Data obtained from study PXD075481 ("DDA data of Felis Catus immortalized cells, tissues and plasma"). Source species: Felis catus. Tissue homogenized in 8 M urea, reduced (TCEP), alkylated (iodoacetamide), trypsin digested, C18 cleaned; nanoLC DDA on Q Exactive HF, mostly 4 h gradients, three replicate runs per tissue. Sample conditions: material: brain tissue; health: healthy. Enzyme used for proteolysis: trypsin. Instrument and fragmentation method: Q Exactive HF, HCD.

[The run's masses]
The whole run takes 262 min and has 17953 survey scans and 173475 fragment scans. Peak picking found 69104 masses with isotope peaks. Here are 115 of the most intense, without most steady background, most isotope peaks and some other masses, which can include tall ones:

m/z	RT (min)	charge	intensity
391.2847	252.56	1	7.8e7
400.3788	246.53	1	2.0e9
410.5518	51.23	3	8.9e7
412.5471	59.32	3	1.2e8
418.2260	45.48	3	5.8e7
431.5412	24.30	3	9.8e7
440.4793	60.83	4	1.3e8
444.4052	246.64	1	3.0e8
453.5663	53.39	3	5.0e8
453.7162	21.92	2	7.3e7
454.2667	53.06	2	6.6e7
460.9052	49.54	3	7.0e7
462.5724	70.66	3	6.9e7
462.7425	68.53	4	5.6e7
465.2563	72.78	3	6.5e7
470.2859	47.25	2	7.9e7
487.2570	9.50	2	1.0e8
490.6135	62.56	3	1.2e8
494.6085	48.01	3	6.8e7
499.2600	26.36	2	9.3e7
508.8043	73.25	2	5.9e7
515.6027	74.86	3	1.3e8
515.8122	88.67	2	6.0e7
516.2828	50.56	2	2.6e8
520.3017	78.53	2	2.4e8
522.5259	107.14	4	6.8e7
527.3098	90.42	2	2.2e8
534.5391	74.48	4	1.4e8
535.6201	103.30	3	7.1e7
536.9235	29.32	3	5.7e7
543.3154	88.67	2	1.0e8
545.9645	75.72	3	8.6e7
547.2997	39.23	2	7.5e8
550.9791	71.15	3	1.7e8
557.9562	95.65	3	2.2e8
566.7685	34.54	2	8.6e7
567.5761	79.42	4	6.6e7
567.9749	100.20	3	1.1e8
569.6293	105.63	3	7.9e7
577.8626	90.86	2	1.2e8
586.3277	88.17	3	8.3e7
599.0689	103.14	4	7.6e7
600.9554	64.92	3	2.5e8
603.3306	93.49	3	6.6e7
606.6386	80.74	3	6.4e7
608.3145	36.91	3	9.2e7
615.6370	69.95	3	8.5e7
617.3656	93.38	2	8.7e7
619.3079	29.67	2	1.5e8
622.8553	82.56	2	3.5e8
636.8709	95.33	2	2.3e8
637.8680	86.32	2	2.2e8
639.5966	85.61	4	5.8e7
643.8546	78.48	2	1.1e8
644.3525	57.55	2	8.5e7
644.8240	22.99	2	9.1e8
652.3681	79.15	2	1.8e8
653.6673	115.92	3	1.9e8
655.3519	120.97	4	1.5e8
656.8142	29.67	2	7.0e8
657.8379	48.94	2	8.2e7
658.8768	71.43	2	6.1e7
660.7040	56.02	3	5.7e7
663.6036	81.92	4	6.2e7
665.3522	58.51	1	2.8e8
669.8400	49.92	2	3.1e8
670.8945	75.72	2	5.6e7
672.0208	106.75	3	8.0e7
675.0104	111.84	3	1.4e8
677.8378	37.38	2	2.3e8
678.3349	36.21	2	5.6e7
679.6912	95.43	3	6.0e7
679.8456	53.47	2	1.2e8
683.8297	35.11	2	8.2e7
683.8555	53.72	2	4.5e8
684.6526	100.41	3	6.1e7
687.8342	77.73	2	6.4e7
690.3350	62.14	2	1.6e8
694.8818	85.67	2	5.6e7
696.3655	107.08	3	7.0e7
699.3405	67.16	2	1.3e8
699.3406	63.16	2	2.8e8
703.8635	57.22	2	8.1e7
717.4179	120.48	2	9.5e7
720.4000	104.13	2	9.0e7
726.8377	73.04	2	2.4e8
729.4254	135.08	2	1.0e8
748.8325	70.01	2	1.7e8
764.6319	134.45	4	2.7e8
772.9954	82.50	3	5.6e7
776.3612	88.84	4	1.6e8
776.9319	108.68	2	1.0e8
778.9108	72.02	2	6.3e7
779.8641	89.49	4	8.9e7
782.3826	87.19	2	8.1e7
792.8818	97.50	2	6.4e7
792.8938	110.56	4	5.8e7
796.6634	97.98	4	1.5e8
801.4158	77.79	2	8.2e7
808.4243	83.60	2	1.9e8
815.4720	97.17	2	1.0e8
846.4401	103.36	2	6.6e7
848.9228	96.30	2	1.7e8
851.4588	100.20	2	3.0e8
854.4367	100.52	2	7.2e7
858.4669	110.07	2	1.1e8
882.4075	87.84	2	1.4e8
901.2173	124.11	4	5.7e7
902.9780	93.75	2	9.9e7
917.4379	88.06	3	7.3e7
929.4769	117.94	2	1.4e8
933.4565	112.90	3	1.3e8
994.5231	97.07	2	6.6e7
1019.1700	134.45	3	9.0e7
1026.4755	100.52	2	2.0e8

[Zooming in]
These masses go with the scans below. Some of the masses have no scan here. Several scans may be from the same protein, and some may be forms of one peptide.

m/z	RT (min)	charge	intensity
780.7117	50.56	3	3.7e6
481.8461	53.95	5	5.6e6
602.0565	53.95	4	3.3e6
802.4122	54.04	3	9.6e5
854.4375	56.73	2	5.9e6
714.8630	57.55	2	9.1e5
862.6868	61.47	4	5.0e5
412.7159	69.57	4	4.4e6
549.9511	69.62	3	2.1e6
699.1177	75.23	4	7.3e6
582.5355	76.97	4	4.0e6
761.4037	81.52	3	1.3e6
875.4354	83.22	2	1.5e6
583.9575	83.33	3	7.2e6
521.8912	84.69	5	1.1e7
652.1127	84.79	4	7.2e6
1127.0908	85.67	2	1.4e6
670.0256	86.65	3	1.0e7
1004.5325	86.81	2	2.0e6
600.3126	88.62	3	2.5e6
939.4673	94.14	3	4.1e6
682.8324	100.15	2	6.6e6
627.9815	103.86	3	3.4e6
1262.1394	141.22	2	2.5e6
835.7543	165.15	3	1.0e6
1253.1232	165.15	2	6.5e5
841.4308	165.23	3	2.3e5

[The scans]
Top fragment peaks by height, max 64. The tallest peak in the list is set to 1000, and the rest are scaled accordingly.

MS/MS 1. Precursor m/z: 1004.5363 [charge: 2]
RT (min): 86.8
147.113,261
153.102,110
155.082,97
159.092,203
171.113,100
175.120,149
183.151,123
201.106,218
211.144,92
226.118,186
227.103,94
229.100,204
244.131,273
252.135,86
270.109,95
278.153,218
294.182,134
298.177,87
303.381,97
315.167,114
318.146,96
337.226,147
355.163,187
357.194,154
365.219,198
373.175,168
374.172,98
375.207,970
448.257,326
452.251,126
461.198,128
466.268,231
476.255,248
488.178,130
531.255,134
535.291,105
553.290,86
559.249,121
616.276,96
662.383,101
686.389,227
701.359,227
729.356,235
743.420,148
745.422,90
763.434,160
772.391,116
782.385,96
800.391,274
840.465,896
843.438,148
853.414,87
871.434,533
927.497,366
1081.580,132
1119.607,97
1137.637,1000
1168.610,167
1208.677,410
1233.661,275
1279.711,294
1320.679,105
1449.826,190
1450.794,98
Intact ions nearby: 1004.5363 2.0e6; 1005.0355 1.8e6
Ion assignments:
147.113 y_1+
278.153 y_2+
375.207 y_3+
476.255 y_4+
686.389 y_6+
743.420 y_7+
840.465 y_8+
927.497 y_9+
1137.637 y_11+
1208.677 y_12+
1279.711 y_13+
1449.826 y_15+
244.131 b_2+
373.175 b_3+
559.249 b_4+
616.276 b_5+
729.356 b_6+
800.391 b_7+
871.434 b_8+
1081.580 b_10+
1168.610 b_11+
357.194 y_3-H2O+
1119.607 y_11-H2O+
226.118 b_2-H2O+
227.103 b_2-NH3+
355.163 b_3-H2O+
782.385 b_7-H2O+
853.414 b_8-H2O+
701.359 b_14-H2O++
531.255 a_4+
843.438 a_8+
155.082 internal PG
171.113 internal GL
183.151 internal PI-CO
201.106 internal PM-CO
211.144 internal PI
229.100 internal PM
252.135 internal PGP
298.177 internal PIS
365.219 internal PGPL
452.251 internal PISPG
466.268 internal PGPLT
488.178 internal DEWG
159.092 Imm-W
Top hit: KDEWGLAAPISPGPLTPMK (prob. 0.99)

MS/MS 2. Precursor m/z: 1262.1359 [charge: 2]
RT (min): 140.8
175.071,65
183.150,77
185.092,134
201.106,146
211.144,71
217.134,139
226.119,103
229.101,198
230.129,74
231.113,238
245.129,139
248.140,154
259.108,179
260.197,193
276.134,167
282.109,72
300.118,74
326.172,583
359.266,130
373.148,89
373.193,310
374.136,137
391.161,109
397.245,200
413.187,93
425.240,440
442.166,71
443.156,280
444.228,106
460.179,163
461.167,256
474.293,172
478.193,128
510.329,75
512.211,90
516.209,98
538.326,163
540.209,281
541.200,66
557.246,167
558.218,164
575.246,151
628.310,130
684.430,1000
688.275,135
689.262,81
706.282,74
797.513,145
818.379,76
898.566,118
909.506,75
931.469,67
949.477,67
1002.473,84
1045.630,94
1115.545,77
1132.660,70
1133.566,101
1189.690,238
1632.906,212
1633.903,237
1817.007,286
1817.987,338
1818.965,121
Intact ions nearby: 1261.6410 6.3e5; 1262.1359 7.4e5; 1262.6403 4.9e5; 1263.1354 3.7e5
Ion assignments:
260.197 y_2+
359.266 y_3+
474.293 y_4+
684.430 y_6+
797.513 y_7+
898.566 y_8+
1045.630 y_9+
1132.660 y_10+
1189.690 y_11+
1632.906 y_15+
276.134 b_2+
391.161 b_3+
478.193 b_4+
575.246 b_5+
706.282 b_6+
259.108 b_2-NH3+
373.148 b_3-H2O+
374.136 b_3-NH3+
460.179 b_4-H2O+
461.167 b_4-NH3+
558.218 b_5-NH3+
688.275 b_6-H2O+
689.262 b_6-NH3+
248.140 a_2+
183.150 internal LP-CO
185.092 internal SP
201.106 internal PM-CO
211.144 internal LP
217.134 internal PF-CO
229.101 internal PM
245.129 internal PF
282.109 internal DSP-H2O
300.118 internal DSP
326.172 internal PLD
413.187 internal SPMP
425.240 internal PLDV
444.228 internal PFQA
538.326 internal PLDVI
628.310 internal PSPFQA
1633.903 y_15+ isotope
Top hit: QFDSPMPSPFQAGSFTLPLDVIK as its M+1 isotope (prob. 0.85)

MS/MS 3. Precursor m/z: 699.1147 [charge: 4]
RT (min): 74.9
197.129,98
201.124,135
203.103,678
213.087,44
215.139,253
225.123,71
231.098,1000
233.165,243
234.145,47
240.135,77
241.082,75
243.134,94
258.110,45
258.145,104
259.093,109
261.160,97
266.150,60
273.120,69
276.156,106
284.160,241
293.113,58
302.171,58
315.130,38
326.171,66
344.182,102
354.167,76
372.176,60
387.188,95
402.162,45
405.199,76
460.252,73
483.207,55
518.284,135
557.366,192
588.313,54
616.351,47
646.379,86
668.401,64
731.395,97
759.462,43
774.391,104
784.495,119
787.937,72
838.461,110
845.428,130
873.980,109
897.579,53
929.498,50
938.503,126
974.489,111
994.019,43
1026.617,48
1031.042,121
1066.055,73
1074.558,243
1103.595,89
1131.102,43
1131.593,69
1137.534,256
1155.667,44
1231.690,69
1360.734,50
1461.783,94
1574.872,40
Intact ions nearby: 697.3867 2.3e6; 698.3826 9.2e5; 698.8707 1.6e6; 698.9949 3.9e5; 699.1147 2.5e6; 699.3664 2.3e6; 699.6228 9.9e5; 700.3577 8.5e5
Ion assignments:
276.156 y_2+
405.199 y_3+
203.103 y_3++
518.284 y_4+
646.379 y_5+
759.462 y_6+
1103.595 y_9+
1231.690 y_10+
616.351 y_10++
1360.734 y_11+
1461.783 y_12+
731.395 y_12++
1574.872 y_13+
787.937 y_13++
838.461 y_14++
873.980 y_15++
938.503 y_16++
1031.042 y_18++
1074.558 y_19++
1131.102 y_20++
231.098 b_2+
344.182 b_3+
845.428 b_16++
258.145 y_2-H2O+
387.188 y_3-H2O+
929.498 y_16-H2O++
994.019 y_17-NH3++
213.087 b_2-H2O+
326.171 b_3-H2O+
197.129 internal TL-H2O
201.124 internal IS
215.139 internal TL
225.123 internal EI-H2O
241.082 internal EE-H2O
243.134 internal EI
258.110 internal QE
259.093 internal EE
273.120 internal SGQ
284.160 internal IST-H2O
302.171 internal IST
315.130 internal GQE
354.167 internal LEE-H2O
372.176 internal LEE
402.162 internal SGQE
Top hit: TEISTLSGQEATLTEKESQLKLEEK as its M+1 isotope (prob. 0.99)

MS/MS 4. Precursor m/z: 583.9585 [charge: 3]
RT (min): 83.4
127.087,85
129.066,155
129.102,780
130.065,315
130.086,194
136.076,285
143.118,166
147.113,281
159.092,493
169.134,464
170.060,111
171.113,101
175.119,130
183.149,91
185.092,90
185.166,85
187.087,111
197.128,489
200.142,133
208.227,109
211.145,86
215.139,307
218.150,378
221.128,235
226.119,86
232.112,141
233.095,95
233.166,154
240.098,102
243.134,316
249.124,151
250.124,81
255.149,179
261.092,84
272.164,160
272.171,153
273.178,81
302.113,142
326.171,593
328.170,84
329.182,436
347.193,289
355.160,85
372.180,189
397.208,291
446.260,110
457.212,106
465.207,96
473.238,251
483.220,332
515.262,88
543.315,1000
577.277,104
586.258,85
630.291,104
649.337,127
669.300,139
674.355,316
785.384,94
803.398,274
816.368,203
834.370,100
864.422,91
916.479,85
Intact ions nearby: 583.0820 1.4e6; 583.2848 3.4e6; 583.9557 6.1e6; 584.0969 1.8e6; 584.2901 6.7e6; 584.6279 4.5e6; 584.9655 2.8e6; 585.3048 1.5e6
Ion assignments:
147.113 y_1+
218.150 y_2+
347.193 y_3+
446.260 y_4+
543.315 y_5+
272.164 y_5++
674.355 y_6+
803.398 y_7+
916.479 y_8+
834.370 b_6+
129.102 y_1-H2O+
130.086 y_1-NH3+
329.182 y_3-H2O+
785.384 y_7-H2O+
240.098 b_2-H2O+
185.092 b_3-NH3++
483.220 b_4-H2O+
669.300 b_5-H2O+
816.368 b_6-H2O+
326.171 internal PVE
328.170 internal MPV
397.208 internal PVEA
457.212 internal EMPV
577.277 internal KDWF
159.092 Imm-W
Top hit: EQKDWFIEMPVEAK (prob. 0.99)

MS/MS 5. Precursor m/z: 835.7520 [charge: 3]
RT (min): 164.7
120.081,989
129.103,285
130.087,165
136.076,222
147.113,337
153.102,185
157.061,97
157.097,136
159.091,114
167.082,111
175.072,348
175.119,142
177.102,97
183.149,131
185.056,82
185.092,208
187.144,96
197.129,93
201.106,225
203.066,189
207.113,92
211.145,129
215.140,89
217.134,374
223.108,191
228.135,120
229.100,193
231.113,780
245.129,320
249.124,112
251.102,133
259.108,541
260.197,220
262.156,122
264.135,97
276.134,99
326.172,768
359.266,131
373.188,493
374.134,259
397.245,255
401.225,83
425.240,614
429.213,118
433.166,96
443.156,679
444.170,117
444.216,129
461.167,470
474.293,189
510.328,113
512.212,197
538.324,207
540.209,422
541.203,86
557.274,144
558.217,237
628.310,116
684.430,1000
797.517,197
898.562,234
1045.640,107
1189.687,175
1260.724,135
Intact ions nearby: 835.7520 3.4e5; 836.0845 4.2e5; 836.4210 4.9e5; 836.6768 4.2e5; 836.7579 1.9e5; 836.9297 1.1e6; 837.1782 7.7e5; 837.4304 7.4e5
Ion assignments:
147.113 y_1+
260.197 y_2+
359.266 y_3+
474.293 y_4+
684.430 y_6+
797.517 y_7+
898.562 y_8+
1045.640 y_9+
1189.687 y_11+
1260.724 y_12+
259.108 b_2+
374.134 b_3+
461.167 b_4+
558.217 b_5+
129.103 y_1-H2O+
130.087 y_1-NH3+
443.156 b_4-H2O+
540.209 b_5-H2O+
231.113 a_2+
157.097 internal SP-CO
167.082 internal SP-H2O
175.072 internal DS-CO
183.149 internal LP-CO
185.056 internal DS-H2O
185.092 internal SP
187.144 internal TL-CO
197.129 internal TL-H2O
201.106 internal PM-CO
203.066 internal DS
211.145 internal LP
215.140 internal TL
217.134 internal PF-CO
229.100 internal PM
245.129 internal PF
249.124 internal FT
276.134 internal FQ
326.172 internal PLD
373.188 internal PFQ
425.240 internal PLDV
429.213 internal PSPF
538.324 internal PLDVI
557.274 internal PSPFQ
628.310 internal PSPFQA
120.081 Imm-F
Top hit: [Gln->pyro-Glu]-QFDSPMPSPFQAGSFTLPLDVIK (prob. 0.99)

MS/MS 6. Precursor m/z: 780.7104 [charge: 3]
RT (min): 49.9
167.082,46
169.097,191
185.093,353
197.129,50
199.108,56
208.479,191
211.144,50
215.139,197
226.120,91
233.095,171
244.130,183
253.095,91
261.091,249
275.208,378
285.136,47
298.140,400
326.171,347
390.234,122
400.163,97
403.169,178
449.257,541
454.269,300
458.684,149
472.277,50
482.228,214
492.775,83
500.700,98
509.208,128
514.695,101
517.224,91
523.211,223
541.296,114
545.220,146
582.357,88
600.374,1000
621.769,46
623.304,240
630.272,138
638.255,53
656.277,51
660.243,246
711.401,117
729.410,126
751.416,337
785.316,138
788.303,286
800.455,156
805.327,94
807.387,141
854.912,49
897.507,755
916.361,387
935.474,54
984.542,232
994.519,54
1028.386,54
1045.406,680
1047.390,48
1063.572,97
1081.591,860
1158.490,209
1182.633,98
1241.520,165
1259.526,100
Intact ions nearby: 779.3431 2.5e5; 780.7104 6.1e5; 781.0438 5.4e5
Ion assignments:
275.208 y_2+
390.234 y_3+
600.374 y_5+
729.410 y_6+
800.455 y_7+
897.507 y_8+
449.257 y_8++
984.542 y_9+
492.775 y_9++
1081.591 y_10+
541.296 y_10++
1182.633 y_11+
261.091 b_2+
545.220 b_4+
660.243 b_5+
788.303 b_6+
916.361 b_7+
458.684 b_7++
1045.406 b_8+
523.211 b_8++
1158.490 b_9+
1259.526 b_10+
630.272 b_10++
582.357 y_5-H2O+
711.401 y_6-H2O+
1063.572 y_10-H2O+
1028.386 b_8-NH3+
514.695 b_8-NH3++
1241.520 b_10-H2O+
621.769 b_10-NH3++
233.095 a_2+
517.224 a_4+
167.082 internal PS-H2O
169.097 internal PA
185.093 internal PS
197.129 internal LT-H2O
199.108 internal TP
211.144 internal PL
215.139 internal LT
244.130 internal DK
253.095 internal HD
285.136 internal FH
298.140 internal PAE
326.171 internal PLD
400.163 internal FHD
454.269 internal PLDK
482.228 internal PSPAE
509.208 internal HDQQ
623.304 internal PAEPLD
Top hit: MEFHDQQELTPSPAEPLDKK (prob. 0.99)

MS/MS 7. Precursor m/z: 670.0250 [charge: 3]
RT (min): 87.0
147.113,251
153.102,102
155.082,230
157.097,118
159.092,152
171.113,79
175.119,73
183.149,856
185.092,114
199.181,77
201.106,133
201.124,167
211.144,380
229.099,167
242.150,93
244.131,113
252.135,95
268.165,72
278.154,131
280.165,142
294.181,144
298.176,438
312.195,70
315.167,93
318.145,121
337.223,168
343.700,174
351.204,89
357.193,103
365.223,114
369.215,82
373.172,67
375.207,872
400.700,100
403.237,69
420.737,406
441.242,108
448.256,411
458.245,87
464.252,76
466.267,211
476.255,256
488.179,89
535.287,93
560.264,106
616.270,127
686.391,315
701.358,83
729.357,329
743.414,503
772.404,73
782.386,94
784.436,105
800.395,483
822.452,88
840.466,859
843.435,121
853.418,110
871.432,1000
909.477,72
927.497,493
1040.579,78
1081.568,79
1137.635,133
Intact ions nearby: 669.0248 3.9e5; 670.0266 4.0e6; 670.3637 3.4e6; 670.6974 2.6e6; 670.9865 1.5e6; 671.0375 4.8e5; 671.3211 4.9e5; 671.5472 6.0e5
Same neutral mass as scan 1, at another charge and at about the same time. Shared peaks include scan 1's y_2+, y_3+, y_4+, y_6+, y_7+, y_8+, y_9+ and y_11+.
Ion assignments:
147.113 y_1+
278.154 y_2+
375.207 y_3+
476.255 y_4+
686.391 y_6+
343.700 y_6++
743.414 y_7+
840.466 y_8+
420.737 y_8++
927.497 y_9+
464.252 y_9++
1040.579 y_10+
1137.635 y_11+
244.131 b_2+
373.172 b_3+
616.270 b_5+
729.357 b_6+
800.395 b_7+
400.700 b_7++
871.432 b_8+
1081.568 b_10+
357.193 y_3-H2O+
458.245 y_4-H2O+
822.452 y_8-H2O+
782.386 b_7-H2O+
853.418 b_8-H2O+
701.358 b_14-H2O++
772.404 a_7+
843.435 a_8+
155.082 internal PG
157.097 internal SP-CO
171.113 internal GL
183.149 internal PI-CO
185.092 internal SP
201.106 internal PM-CO
201.124 internal IS
211.144 internal PI
229.099 internal PM
242.150 internal GLA
252.135 internal PGP
268.165 internal GPL
280.165 internal PIS-H2O
298.176 internal PIS
369.215 internal APIS
466.267 internal PGPLT
488.179 internal DEWG
159.092 Imm-W
Top hit: KDEWGLAAPISPGPLTPMK (prob. 0.99)

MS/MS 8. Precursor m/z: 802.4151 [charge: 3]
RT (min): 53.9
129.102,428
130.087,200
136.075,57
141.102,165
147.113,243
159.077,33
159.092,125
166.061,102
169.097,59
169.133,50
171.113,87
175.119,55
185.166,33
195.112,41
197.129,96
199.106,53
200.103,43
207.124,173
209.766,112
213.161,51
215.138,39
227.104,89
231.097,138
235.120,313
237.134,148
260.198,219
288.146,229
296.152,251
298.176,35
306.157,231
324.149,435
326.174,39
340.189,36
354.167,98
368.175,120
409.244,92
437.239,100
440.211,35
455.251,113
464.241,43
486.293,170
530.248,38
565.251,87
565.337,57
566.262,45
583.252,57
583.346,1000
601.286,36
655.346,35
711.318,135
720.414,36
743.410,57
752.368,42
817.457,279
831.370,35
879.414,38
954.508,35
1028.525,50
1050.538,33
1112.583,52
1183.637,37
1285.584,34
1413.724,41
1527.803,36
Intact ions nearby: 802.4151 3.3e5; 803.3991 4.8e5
Ion assignments:
147.113 y_1+
260.198 y_2+
486.293 y_4+
583.346 y_5+
720.414 y_6+
817.457 y_7+
954.508 y_8+
1112.583 y_10+
1183.637 y_11+
1413.724 y_13+
1050.538 y_19++
169.097 b_2+
306.157 b_3+
879.414 b_8+
440.211 b_8++
129.102 y_1-H2O+
130.087 y_1-NH3+
565.337 y_5-H2O+
288.146 b_3-H2O+
141.102 a_2+
159.077 internal SA
195.112 internal PP
197.129 internal LT-H2O
199.106 internal PE-CO
200.103 internal AQ
207.124 internal PH-CO
215.138 internal LT
227.104 internal PE
231.097 internal TE
235.120 internal PH
296.152 internal HW-CO
324.149 internal HW
340.189 internal PEI
437.239 internal PPEI
159.092 Imm-W
Top hit: APHWTSAQLTEASAHPHPPEIK (prob. 0.99)

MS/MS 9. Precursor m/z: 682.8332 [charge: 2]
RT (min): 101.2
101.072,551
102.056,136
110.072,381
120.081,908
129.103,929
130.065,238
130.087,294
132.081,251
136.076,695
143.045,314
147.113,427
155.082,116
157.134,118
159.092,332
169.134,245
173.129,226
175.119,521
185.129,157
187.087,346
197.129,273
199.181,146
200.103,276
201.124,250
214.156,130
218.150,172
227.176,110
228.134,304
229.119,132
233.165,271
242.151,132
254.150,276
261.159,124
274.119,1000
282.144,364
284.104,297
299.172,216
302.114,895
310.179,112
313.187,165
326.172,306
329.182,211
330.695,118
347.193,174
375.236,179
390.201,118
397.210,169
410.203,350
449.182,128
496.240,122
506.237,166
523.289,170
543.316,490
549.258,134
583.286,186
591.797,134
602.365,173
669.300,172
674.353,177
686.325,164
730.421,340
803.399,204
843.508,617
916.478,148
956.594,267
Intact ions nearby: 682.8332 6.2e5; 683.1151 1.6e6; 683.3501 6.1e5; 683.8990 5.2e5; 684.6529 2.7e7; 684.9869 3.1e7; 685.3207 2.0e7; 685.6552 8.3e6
Compared with scan 4, this peptide measures about 385.20 Da lighter. Shared peaks include that scan's y_1+, y_2+, y_3+, y_5+, y_6+, y_7+ and y_8+.
Ion assignments:
147.113 y_1+
218.150 y_2+
347.193 y_3+
543.316 y_5+
674.353 y_6+
803.399 y_7+
916.478 y_8+
302.114 b_2+
449.182 b_3+
129.103 y_1-H2O+
130.087 y_1-NH3+
201.124 y_2-NH3+
329.182 y_3-H2O+
284.104 b_2-H2O+
274.119 a_2+
326.172 internal PVE
390.201 internal FIE
397.210 internal PVEA
102.056 Imm-E
120.081 Imm-F
159.092 Imm-W
Top hit: DWFIEMPVEAK (prob. 0.99)

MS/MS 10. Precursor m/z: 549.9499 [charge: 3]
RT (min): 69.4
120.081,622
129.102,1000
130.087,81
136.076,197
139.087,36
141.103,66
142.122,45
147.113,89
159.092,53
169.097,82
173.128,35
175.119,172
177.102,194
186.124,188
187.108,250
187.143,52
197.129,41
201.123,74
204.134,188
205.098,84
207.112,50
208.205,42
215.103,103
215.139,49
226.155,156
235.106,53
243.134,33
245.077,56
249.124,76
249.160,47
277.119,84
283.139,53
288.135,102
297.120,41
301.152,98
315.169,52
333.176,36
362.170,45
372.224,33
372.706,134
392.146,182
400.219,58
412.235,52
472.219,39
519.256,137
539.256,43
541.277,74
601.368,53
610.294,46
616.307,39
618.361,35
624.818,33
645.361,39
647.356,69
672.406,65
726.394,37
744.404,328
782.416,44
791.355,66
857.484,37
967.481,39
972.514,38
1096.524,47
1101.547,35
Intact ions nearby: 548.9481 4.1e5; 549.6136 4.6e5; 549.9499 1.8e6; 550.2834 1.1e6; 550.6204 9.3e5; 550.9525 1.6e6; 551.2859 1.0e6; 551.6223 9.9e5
Ion assignments:
147.113 y_1+
204.134 y_2+
333.176 y_3+
519.256 y_4+
647.356 y_5+
744.404 y_6+
372.706 y_6++
857.484 y_7+
972.514 y_8+
1101.547 y_9+
624.818 y_10++
186.124 b_2+
301.152 b_3+
400.219 b_4+
791.355 b_7+
129.102 y_1-H2O+
130.087 y_1-NH3+
187.108 y_2-NH3+
315.169 y_3-H2O+
726.394 y_6-H2O+
616.307 y_10-NH3++
169.097 b_2-NH3+
283.139 b_3-H2O+
372.224 a_4+
215.103 internal DV
226.155 internal PK
245.077 internal ED
249.124 internal FE-CO
277.119 internal FE
362.170 internal DVF
392.146 internal FED
412.235 internal PKW
541.277 internal PKWE
120.081 Imm-F
159.092 Imm-W
Top hit: GKDVFEDIPKWEGK (prob. 0.99)

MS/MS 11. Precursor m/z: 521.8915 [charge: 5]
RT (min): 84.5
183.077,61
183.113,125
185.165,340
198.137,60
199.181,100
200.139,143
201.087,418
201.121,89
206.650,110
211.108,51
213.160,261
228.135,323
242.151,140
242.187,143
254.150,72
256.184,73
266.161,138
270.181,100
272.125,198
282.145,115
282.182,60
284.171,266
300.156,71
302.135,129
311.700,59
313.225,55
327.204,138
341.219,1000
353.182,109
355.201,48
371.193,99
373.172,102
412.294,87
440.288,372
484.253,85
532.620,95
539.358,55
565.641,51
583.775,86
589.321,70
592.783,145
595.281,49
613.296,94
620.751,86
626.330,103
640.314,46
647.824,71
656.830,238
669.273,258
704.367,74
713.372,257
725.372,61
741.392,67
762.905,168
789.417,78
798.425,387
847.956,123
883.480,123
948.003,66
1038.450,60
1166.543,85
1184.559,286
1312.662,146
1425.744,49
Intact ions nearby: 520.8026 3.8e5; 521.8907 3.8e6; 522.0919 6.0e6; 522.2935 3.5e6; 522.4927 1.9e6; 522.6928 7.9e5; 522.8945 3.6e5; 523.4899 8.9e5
Ion assignments:
284.171 y_2+
484.253 y_4+
613.296 y_5+
741.392 y_6+
1184.559 y_10+
592.783 y_10++
1312.662 y_11+
656.830 y_11++
1425.744 y_12+
713.372 y_12++
762.905 y_13++
798.425 y_14++
532.620 y_14+++
847.956 y_15++
565.641 y_15+++
883.480 y_16++
589.321 y_16+++
948.003 y_17++
213.160 b_2+
341.219 b_3+
440.288 b_4+
539.358 b_5+
266.161 y_2-H2O+
595.281 y_5-H2O+
1166.543 y_10-H2O+
583.775 y_10-H2O++
647.824 y_11-H2O++
704.367 y_12-H2O++
789.417 y_14-H2O++
185.165 a_2+
313.225 a_3+
412.294 a_4+
183.077 internal AE-H2O
200.139 internal VQ-CO
201.087 internal AE
228.135 internal VQ
242.151 internal AVA
242.187 internal LK
270.181 internal VAV
272.125 internal AEA
282.145 internal EAV-H2O
300.156 internal EAV
302.135 internal TAE
327.204 internal VQV
371.193 internal AEAV
373.172 internal TAEA
Top hit: IVQVVTAEAVAVLKGEQEKEAEHK (prob. 0.99)

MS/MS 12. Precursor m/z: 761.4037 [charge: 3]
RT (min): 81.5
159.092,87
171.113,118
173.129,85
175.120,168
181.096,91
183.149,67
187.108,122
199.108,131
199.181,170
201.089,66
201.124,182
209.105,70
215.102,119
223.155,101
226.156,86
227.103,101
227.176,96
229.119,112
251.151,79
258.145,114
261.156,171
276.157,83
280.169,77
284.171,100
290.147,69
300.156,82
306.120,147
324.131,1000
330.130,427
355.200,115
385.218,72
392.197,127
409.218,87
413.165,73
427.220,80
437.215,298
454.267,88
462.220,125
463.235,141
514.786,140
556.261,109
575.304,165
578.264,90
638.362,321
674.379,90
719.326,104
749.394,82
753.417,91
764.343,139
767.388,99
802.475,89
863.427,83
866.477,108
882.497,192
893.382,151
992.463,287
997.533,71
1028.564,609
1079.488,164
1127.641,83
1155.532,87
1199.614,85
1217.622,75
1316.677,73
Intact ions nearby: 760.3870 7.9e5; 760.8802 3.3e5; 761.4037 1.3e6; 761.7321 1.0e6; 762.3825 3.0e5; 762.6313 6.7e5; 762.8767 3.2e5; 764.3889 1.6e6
Ion assignments:
276.157 y_2+
462.220 y_4+
575.304 y_5+
674.379 y_6+
802.475 y_7+
1028.564 y_9+
514.786 y_9++
1127.641 y_10+
324.131 b_3+
437.215 b_4+
863.427 b_8+
992.463 b_9+
1155.532 b_10+
258.145 y_2-H2O+
306.120 b_3-H2O+
409.218 a_4+
300.156 internal LGE
355.200 internal PEK
427.220 internal PTVE
454.267 internal VPEK
556.261 internal PTVEE
719.326 internal PTVEEY
Top hit: DAHIPTVEEYVPEKVLGEEK (prob. 0.99)

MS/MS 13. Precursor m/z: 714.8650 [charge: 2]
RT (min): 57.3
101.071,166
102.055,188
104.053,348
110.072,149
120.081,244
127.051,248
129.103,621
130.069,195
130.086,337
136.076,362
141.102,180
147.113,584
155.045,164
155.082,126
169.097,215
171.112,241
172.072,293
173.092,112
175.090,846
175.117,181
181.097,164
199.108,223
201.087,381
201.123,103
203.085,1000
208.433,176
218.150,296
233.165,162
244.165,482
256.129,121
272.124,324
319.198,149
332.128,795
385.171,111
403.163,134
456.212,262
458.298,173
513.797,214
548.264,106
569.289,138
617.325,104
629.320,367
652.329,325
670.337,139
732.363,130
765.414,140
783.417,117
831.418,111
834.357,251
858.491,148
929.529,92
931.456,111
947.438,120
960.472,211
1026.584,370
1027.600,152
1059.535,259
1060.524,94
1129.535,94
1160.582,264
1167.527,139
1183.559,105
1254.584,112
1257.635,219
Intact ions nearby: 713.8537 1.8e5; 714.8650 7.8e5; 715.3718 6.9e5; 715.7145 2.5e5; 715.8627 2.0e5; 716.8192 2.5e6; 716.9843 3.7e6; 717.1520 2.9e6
Ion assignments:
147.113 y_1+
244.165 y_2+
458.298 y_4+
858.491 y_8+
929.529 y_9+
1026.584 y_10+
513.797 y_10++
203.085 b_2+
332.128 b_3+
403.163 b_4+
129.103 y_1-H2O+
130.086 y_1-NH3+
175.090 a_2+
256.129 internal PAS
272.124 internal AEA
385.171 internal PASE
456.212 internal PASEA
569.289 internal PASEAI
102.055 Imm-E
104.053 Imm-M
Top hit: MAEAPASEAITLPK (prob. 0.99)

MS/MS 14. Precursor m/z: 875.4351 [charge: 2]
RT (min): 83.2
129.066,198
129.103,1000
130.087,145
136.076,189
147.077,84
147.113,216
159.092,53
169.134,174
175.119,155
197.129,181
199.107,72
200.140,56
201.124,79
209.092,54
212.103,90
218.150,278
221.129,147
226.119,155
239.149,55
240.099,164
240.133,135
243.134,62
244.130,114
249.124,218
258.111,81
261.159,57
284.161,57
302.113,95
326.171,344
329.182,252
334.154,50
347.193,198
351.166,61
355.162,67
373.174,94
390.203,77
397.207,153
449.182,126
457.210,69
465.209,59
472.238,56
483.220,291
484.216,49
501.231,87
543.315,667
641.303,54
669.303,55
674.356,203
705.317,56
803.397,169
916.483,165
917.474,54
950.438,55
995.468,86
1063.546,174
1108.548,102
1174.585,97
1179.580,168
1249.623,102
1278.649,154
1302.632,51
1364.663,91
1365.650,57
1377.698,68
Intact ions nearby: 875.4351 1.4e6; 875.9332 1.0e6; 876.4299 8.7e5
Same neutral mass as scan 4, in a different charge state and at about the same time. The peaks in common include that scan's y_1+, y_2+, y_3+, y_5+, y_6+, y_7+ and y_8+.
Ion assignments:
147.113 y_1+
218.150 y_2+
347.193 y_3+
543.315 y_5+
674.356 y_6+
803.397 y_7+
916.483 y_8+
1063.546 y_9+
1249.623 y_10+
1364.663 y_11+
258.111 b_2+
501.231 b_4+
129.103 y_1-H2O+
130.087 y_1-NH3+
200.140 y_2-H2O+
201.124 y_2-NH3+
329.182 y_3-H2O+
240.099 b_2-H2O+
483.220 b_4-H2O+
669.303 b_5-H2O+
326.171 internal PVE
390.203 internal FIE
397.207 internal PVEA
449.182 internal DWF
457.210 internal EMPV
159.092 Imm-W
Top hit: EQKDWFIEMPVEAK (prob. 0.99)

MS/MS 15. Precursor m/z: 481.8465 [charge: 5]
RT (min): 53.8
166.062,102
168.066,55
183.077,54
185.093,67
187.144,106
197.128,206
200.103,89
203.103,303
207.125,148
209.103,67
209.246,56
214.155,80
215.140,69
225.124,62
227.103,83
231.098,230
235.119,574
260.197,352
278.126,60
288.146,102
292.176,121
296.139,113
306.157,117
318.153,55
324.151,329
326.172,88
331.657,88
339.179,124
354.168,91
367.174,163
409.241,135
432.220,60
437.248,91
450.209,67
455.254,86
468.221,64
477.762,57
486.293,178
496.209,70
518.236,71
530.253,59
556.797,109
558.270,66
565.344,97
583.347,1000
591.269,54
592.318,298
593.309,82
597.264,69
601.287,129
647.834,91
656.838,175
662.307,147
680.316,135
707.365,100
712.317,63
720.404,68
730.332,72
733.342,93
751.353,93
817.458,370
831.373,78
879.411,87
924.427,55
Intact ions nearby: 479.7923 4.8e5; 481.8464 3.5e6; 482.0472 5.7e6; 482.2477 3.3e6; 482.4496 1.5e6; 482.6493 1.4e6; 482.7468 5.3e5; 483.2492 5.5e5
The same neutral mass as scan 8, in a different charge state and at about the same time. The peaks in common include scan 8's b_3+, b_8+, y_2+, y_4+, y_5+, y_6+ and y_7+.
Ion assignments:
260.197 y_2+
486.293 y_4+
583.347 y_5+
292.176 y_5++
720.404 y_6+
817.458 y_7+
477.762 y_8++
556.797 y_10++
592.318 y_11++
656.838 y_12++
707.365 y_13++
306.157 b_3+
680.316 b_6+
751.353 b_7+
879.411 b_8+
530.253 b_15+++
647.834 y_12-H2O++
288.146 b_3-H2O+
662.307 b_6-H2O+
331.657 b_6-H2O++
733.342 b_7-H2O+
367.174 b_7-H2O++
187.144 internal LT-CO
197.128 internal LT-H2O
200.103 internal AQ
203.103 internal TE-CO
207.125 internal PH-CO
209.103 internal AH
215.140 internal LT
227.103 internal PE
231.098 internal TE
235.119 internal PH
558.270 internal PHPPE
Top hit: APHWTSAQLTEASAHPHPPEIK (prob. 0.99)

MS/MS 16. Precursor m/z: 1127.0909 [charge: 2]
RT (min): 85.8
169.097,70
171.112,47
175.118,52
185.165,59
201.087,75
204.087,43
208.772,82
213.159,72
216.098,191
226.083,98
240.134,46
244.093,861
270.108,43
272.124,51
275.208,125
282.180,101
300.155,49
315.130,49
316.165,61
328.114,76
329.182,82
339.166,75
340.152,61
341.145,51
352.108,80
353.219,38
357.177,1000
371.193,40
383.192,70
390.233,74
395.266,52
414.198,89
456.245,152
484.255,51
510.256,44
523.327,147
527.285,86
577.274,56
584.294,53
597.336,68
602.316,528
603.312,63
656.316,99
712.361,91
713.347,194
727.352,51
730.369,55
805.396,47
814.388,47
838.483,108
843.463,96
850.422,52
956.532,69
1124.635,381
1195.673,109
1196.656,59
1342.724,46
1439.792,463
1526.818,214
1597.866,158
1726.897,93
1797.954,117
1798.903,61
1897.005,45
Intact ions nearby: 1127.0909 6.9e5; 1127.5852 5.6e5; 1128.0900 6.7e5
Ion assignments:
275.208 y_2+
390.233 y_3+
602.316 y_5+
730.369 y_6+
843.463 y_7+
956.532 y_8+
1124.635 y_10+
1195.673 y_11+
1342.724 y_12+
1439.792 y_13+
1526.818 y_14+
1597.866 y_15+
1726.897 y_16+
1797.954 y_17+
1897.005 y_18+
244.093 b_2+
357.177 b_3+
456.245 b_4+
527.285 b_5+
656.316 b_6+
727.352 b_7+
814.388 b_8+
584.294 y_5-H2O+
712.361 y_6-H2O+
713.347 y_6-NH3+
226.083 b_2-H2O+
339.166 b_3-H2O+
340.152 b_3-NH3+
510.256 b_5-NH3+
216.098 a_2+
329.182 a_3+
169.097 internal AP
171.112 internal VA
185.165 internal IV-CO
201.087 internal AE
213.159 internal IV
240.134 internal APA
272.124 internal AEA
282.180 internal PAL
300.155 internal VAE
316.165 internal PFA
328.114 internal PDD
341.145 internal QPD
353.219 internal APAL
371.193 internal VAEA
395.266 internal PALL
484.255 internal PFAPA
523.327 internal PALLQ
597.336 internal PFAPAL
Top hit: NEIVAEASPFAPALLQPDDKK (prob. 0.99)

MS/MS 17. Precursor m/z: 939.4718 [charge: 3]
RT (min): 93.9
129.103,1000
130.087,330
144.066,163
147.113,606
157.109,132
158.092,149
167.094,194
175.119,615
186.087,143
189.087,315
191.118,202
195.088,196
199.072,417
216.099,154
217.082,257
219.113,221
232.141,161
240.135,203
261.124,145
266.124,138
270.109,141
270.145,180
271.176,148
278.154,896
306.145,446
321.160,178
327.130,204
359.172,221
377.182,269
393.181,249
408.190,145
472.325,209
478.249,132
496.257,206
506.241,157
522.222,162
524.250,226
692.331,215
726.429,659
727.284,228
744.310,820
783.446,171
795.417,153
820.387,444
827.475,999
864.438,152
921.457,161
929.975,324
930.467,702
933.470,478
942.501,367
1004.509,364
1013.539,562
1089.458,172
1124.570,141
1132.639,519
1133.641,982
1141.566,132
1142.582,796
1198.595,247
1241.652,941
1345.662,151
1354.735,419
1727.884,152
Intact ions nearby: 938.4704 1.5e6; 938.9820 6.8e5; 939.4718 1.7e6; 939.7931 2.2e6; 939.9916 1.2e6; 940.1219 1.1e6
Ion assignments:
147.113 y_1+
278.154 y_2+
393.181 y_3+
522.222 y_4+
692.331 y_6+
820.387 y_8+
933.470 y_9+
1004.509 y_10+
1141.566 y_11+
1198.595 y_12+
1345.662 y_13+
1727.884 y_17+
864.438 y_17++
217.082 b_2+
1089.458 b_10+
129.103 y_1-H2O+
130.087 y_1-NH3+
261.124 y_2-NH3+
199.072 b_2-H2O+
327.130 b_3-H2O+
189.087 a_2+
186.087 internal GAG
266.124 internal GHA
270.145 internal APT
Top hit: DTQGTEEEKAPTALFGHALGAGLEDMK (prob. 0.90)

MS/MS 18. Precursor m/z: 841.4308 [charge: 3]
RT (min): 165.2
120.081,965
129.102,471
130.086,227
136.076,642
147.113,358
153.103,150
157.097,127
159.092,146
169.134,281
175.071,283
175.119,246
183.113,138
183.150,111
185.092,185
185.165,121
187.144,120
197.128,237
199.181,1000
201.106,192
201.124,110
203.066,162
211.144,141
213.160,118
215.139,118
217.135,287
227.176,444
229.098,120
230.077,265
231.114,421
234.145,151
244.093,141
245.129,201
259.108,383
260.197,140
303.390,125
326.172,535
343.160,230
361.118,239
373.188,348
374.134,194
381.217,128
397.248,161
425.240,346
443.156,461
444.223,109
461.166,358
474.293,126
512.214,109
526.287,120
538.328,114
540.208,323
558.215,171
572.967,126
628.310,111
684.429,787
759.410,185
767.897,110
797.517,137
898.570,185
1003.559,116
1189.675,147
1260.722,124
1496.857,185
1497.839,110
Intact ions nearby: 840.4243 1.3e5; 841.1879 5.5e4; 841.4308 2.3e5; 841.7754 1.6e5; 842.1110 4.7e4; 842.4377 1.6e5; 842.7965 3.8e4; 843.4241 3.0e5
Against scan 5, the neutral mass is about 17.04 Da heavier. The peaks in common include that scan's y_1+, y_2+, y_4+, y_6+, y_7+, y_8+, y_11+ and y_12+.
Ion assignments:
147.113 y_1+
260.197 y_2+
474.293 y_4+
684.429 y_6+
797.517 y_7+
898.570 y_8+
1189.675 y_11+
1260.722 y_12+
129.102 y_1-H2O+
130.086 y_1-NH3+
259.108 b_2-NH3+
374.134 b_3-NH3+
461.166 b_4-NH3+
558.215 b_5-NH3+
326.172 internal PLD
373.188 internal PFQ
425.240 internal PLDV
444.223 internal PFQA
538.328 internal PLDVI
628.310 internal PSPFQA
120.081 Imm-F
Top hit: QFDSPMPSPFQAGSFTLPLDVIK (prob. 0.90)

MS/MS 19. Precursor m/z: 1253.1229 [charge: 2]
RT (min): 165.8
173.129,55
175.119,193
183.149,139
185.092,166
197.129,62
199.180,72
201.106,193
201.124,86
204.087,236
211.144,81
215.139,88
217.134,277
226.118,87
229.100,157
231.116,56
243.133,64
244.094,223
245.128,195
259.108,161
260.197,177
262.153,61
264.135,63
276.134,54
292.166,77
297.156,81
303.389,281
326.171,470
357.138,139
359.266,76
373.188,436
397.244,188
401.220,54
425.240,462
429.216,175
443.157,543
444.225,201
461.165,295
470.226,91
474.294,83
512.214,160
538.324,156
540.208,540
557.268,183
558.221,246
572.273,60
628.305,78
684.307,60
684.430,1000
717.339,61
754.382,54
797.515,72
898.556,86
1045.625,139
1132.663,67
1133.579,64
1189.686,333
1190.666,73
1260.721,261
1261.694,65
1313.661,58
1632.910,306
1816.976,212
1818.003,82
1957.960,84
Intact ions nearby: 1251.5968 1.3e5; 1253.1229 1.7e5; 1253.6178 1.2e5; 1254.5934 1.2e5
The same neutral mass as scan 5, at another charge. Shared peaks include scan 5's y_3+, y_4+, y_6+, y_7+, y_8+, y_9+, y_11+ and y_12+.
Ion assignments:
260.197 y_2+
359.266 y_3+
474.294 y_4+
684.430 y_6+
797.515 y_7+
898.556 y_8+
1045.625 y_9+
1132.663 y_10+
1189.686 y_11+
1260.721 y_12+
1632.910 y_15+
1816.976 y_17+
259.108 b_2+
461.165 b_4+
558.221 b_5+
443.157 b_4-H2O+
540.208 b_5-H2O+
231.116 a_2+
183.149 internal LP-CO
185.092 internal SP
197.129 internal TL-H2O
201.106 internal PM-CO
211.144 internal LP
215.139 internal TL
217.134 internal PF-CO
229.100 internal PM
245.128 internal PF
276.134 internal FQ
326.171 internal PLD
373.188 internal PFQ
425.240 internal PLDV
429.216 internal PSPF
444.225 internal PFQA
538.324 internal PLDVI
557.268 internal PSPFQ
Top hit: [Gln->pyro-Glu]-QFDSPMPSPFQAGSFTLPLDVIK (prob. 0.99)

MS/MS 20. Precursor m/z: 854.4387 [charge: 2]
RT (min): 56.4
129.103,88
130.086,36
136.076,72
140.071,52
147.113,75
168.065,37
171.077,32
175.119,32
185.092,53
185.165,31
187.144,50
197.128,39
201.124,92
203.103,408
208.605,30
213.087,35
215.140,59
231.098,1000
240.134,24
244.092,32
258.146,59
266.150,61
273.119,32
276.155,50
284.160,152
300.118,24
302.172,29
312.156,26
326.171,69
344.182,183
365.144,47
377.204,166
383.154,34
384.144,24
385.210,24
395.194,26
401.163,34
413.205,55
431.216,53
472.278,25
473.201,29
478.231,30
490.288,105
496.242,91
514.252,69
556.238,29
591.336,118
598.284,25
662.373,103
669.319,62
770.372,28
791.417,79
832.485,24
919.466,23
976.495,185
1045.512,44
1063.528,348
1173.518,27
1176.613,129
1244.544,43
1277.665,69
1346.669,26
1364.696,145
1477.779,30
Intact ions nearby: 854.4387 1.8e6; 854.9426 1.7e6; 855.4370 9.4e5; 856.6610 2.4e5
Ion assignments:
147.113 y_1+
276.155 y_2+
377.204 y_3+
490.288 y_4+
591.336 y_5+
662.373 y_6+
791.417 y_7+
919.466 y_8+
976.495 y_9+
1063.528 y_10+
1176.613 y_11+
1277.665 y_12+
1364.696 y_13+
1477.779 y_14+
231.098 b_2+
344.182 b_3+
431.216 b_4+
129.103 y_1-H2O+
130.086 y_1-NH3+
258.146 y_2-H2O+
472.278 y_4-H2O+
1045.512 y_10-H2O+
213.087 b_2-H2O+
326.171 b_3-H2O+
413.205 b_4-H2O+
514.252 b_5-H2O+
203.103 a_2+
187.144 internal TL-CO
197.128 internal TL-H2O
201.124 internal IS
215.140 internal TL
273.119 internal SGQ
284.160 internal IST-H2O
302.172 internal IST
Top hit: TEISTLSGQEATLTEK (prob. 0.99)

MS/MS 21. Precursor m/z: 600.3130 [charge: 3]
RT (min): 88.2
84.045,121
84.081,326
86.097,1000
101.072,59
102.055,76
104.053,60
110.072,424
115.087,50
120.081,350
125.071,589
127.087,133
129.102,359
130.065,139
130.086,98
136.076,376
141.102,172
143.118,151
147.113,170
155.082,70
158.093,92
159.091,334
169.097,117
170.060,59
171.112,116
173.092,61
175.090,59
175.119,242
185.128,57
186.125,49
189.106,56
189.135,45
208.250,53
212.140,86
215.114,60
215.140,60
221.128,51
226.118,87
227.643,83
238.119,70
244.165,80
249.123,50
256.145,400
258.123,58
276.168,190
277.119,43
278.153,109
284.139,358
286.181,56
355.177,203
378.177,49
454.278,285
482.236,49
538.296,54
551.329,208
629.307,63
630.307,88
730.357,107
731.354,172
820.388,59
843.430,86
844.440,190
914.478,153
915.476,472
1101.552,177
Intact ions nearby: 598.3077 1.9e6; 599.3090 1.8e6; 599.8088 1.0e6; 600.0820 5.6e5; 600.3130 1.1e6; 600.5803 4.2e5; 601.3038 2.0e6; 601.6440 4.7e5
Against scan 17, this peptide measures about 1017.48 Da lighter. Shared peaks include scan 17's y_1+, y_2+ and y_8+.
Ion assignments:
147.113 y_1+
278.153 y_2+
820.388 y_8+
169.097 b_2+
129.102 y_1-H2O+
130.086 y_1-NH3+
915.476 y_9-H2O+
141.102 a_2+
84.045 Imm-E-H2O
84.081 Imm-K-NH3
86.097 Imm-L/I
102.055 Imm-E
104.053 Imm-M
110.072 Imm-H
120.081 Imm-F
Top hit: APTALFGHALGAGLEDMK (prob. 0.60)

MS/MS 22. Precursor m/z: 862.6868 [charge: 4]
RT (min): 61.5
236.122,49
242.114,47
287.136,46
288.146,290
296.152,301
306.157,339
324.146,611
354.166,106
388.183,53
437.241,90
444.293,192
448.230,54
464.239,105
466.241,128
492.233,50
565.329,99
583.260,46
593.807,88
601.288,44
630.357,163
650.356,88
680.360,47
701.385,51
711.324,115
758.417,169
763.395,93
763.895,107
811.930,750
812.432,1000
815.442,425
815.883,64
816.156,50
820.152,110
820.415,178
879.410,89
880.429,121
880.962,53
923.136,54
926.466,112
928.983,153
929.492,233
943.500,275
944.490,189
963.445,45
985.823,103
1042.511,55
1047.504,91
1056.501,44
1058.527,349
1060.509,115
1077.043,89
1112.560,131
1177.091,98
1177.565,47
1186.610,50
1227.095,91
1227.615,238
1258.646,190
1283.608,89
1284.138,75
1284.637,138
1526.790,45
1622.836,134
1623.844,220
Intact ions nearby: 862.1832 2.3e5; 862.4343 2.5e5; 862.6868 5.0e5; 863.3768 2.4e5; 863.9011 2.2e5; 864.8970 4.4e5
Ion assignments:
444.293 y_4+
630.357 y_6+
701.385 y_7+
758.417 y_8+
815.442 y_9+
943.500 y_10+
1058.527 y_11+
1186.610 y_12+
593.807 y_12++
650.356 y_13++
763.395 y_15++
1622.836 y_16+
811.930 y_16++
928.983 y_18++
1227.095 y_24++
306.157 b_3+
492.233 b_4+
879.410 b_8+
926.466 y_10-NH3+
288.146 b_3-H2O+
464.239 a_4+
287.136 internal SAQ
296.152 internal HW-CO
324.146 internal HW
388.183 internal TSAQ
437.241 internal PPEI
680.360 internal PPEIKD
763.895 y_15++ isotope
812.432 y_16++ isotope
929.492 y_18++ isotope
1623.844 y_16+ isotope
Top hit: APHWTSAQLTEASAHPHPPEIKDQGGAGEGLVR as its M+3 isotope (prob. 0.98)

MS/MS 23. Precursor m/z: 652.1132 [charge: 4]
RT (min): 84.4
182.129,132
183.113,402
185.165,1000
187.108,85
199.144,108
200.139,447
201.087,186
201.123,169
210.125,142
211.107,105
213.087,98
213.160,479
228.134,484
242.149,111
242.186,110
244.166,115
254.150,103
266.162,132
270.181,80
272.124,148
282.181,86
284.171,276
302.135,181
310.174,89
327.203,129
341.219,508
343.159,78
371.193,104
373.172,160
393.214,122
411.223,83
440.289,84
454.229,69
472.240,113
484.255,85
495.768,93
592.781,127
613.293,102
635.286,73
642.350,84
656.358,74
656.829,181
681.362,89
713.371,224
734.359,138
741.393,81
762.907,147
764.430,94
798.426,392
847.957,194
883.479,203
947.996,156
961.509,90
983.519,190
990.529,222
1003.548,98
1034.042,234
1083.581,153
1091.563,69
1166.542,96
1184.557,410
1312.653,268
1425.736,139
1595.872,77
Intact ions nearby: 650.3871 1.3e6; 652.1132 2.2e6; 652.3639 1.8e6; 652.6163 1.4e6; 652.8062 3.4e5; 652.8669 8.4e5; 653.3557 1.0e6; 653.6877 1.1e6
The same neutral mass as scan 11, in a different charge state and at about the same time. Shared peaks include that scan's y_11++, y_12+, y_12++, y_13++, y_14++, y_15++, y_16++ and y_17++.
Ion assignments:
284.171 y_2+
484.255 y_4+
613.293 y_5+
741.393 y_6+
1184.557 y_10+
592.781 y_10++
1312.653 y_11+
656.829 y_11++
1425.736 y_12+
713.371 y_12++
762.907 y_13++
798.426 y_14++
847.957 y_15++
883.479 y_16++
947.996 y_17++
983.519 y_18++
1034.042 y_19++
1083.581 y_20++
213.160 b_2+
341.219 b_3+
440.289 b_4+
266.162 y_2-H2O+
1166.542 y_10-H2O+
185.165 a_2+
183.113 internal VT-H2O
199.144 internal VV
200.139 internal VQ-CO
201.087 internal AE
201.123 internal VT
228.134 internal VQ
242.149 internal AVA
242.186 internal LK
270.181 internal VAV
272.124 internal AEA
302.135 internal TAE
327.203 internal VQV
371.193 internal AEAV
373.172 internal TAEA
Top hit: IVQVVTAEAVAVLKGEQEKEAEHK (prob. 0.99)

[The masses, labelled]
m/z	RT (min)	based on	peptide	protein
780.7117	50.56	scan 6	MEFHDQQELTPSPAEPLDKK	MAP2
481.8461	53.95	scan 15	APHWTSAQLTEASAHPHPPEIK	MAP2
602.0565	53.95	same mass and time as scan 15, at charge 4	APHWTSAQLTEASAHPHPPEIK	MAP2
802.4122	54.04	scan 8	APHWTSAQLTEASAHPHPPEIK	MAP2
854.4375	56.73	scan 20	TEISTLSGQEATLTEK	MAP2
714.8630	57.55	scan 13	MAEAPASEAITLPK	MAP2
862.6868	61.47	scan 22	APHWTSAQLTEASAHPHPPEIKDQGGAGEGLVR as its M+3 isotope	MAP2
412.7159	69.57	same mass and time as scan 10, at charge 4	GKDVFEDIPKWEGK	MAP2
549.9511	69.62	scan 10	GKDVFEDIPKWEGK	MAP2
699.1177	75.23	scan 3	TEISTLSGQEATLTEKESQLKLEEK as its M+1 isotope	MAP2
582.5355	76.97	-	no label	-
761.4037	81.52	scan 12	DAHIPTVEEYVPEKVLGEEK	MAP2
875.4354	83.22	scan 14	EQKDWFIEMPVEAK	MAP2
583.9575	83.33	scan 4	EQKDWFIEMPVEAK	MAP2
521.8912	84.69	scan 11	IVQVVTAEAVAVLKGEQEKEAEHK	MAP2
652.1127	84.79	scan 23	IVQVVTAEAVAVLKGEQEKEAEHK	MAP2
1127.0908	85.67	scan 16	NEIVAEASPFAPALLQPDDKK	MAP2
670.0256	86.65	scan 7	KDEWGLAAPISPGPLTPMK	MAP2
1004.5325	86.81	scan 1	KDEWGLAAPISPGPLTPMK	MAP2
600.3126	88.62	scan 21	APTALFGHALGAGLEDMK (uncertain)	MAP2, if the peptide is right
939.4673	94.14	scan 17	DTQGTEEEKAPTALFGHALGAGLEDMK	MAP2
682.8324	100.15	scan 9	DWFIEMPVEAK	MAP2
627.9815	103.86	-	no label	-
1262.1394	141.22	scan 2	QFDSPMPSPFQAGSFTLPLDVIK as its M+1 isotope	MAP2
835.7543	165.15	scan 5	[Gln->pyro-Glu]-QFDSPMPSPFQAGSFTLPLDVIK	MAP2
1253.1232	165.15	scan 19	[Gln->pyro-Glu]-QFDSPMPSPFQAGSFTLPLDVIK	MAP2
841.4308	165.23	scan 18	QFDSPMPSPFQAGSFTLPLDVIK	MAP2

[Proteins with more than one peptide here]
- Scans 1, 2, 3, 4, 5, 6, 7, 8, 9, 10, 11, 12, 13, 14, 15, 16, 17, 18, 19, 20, 22 and 23: 15 peptides of Microtubule-associated protein (MAP2, A0ABI7YUH5). These scans cover residues 11-43, 94-117, 322-341, 375-401, 424-514, 542-575 and 586-610 of its 2001 residues. Scan 21 may belong here too.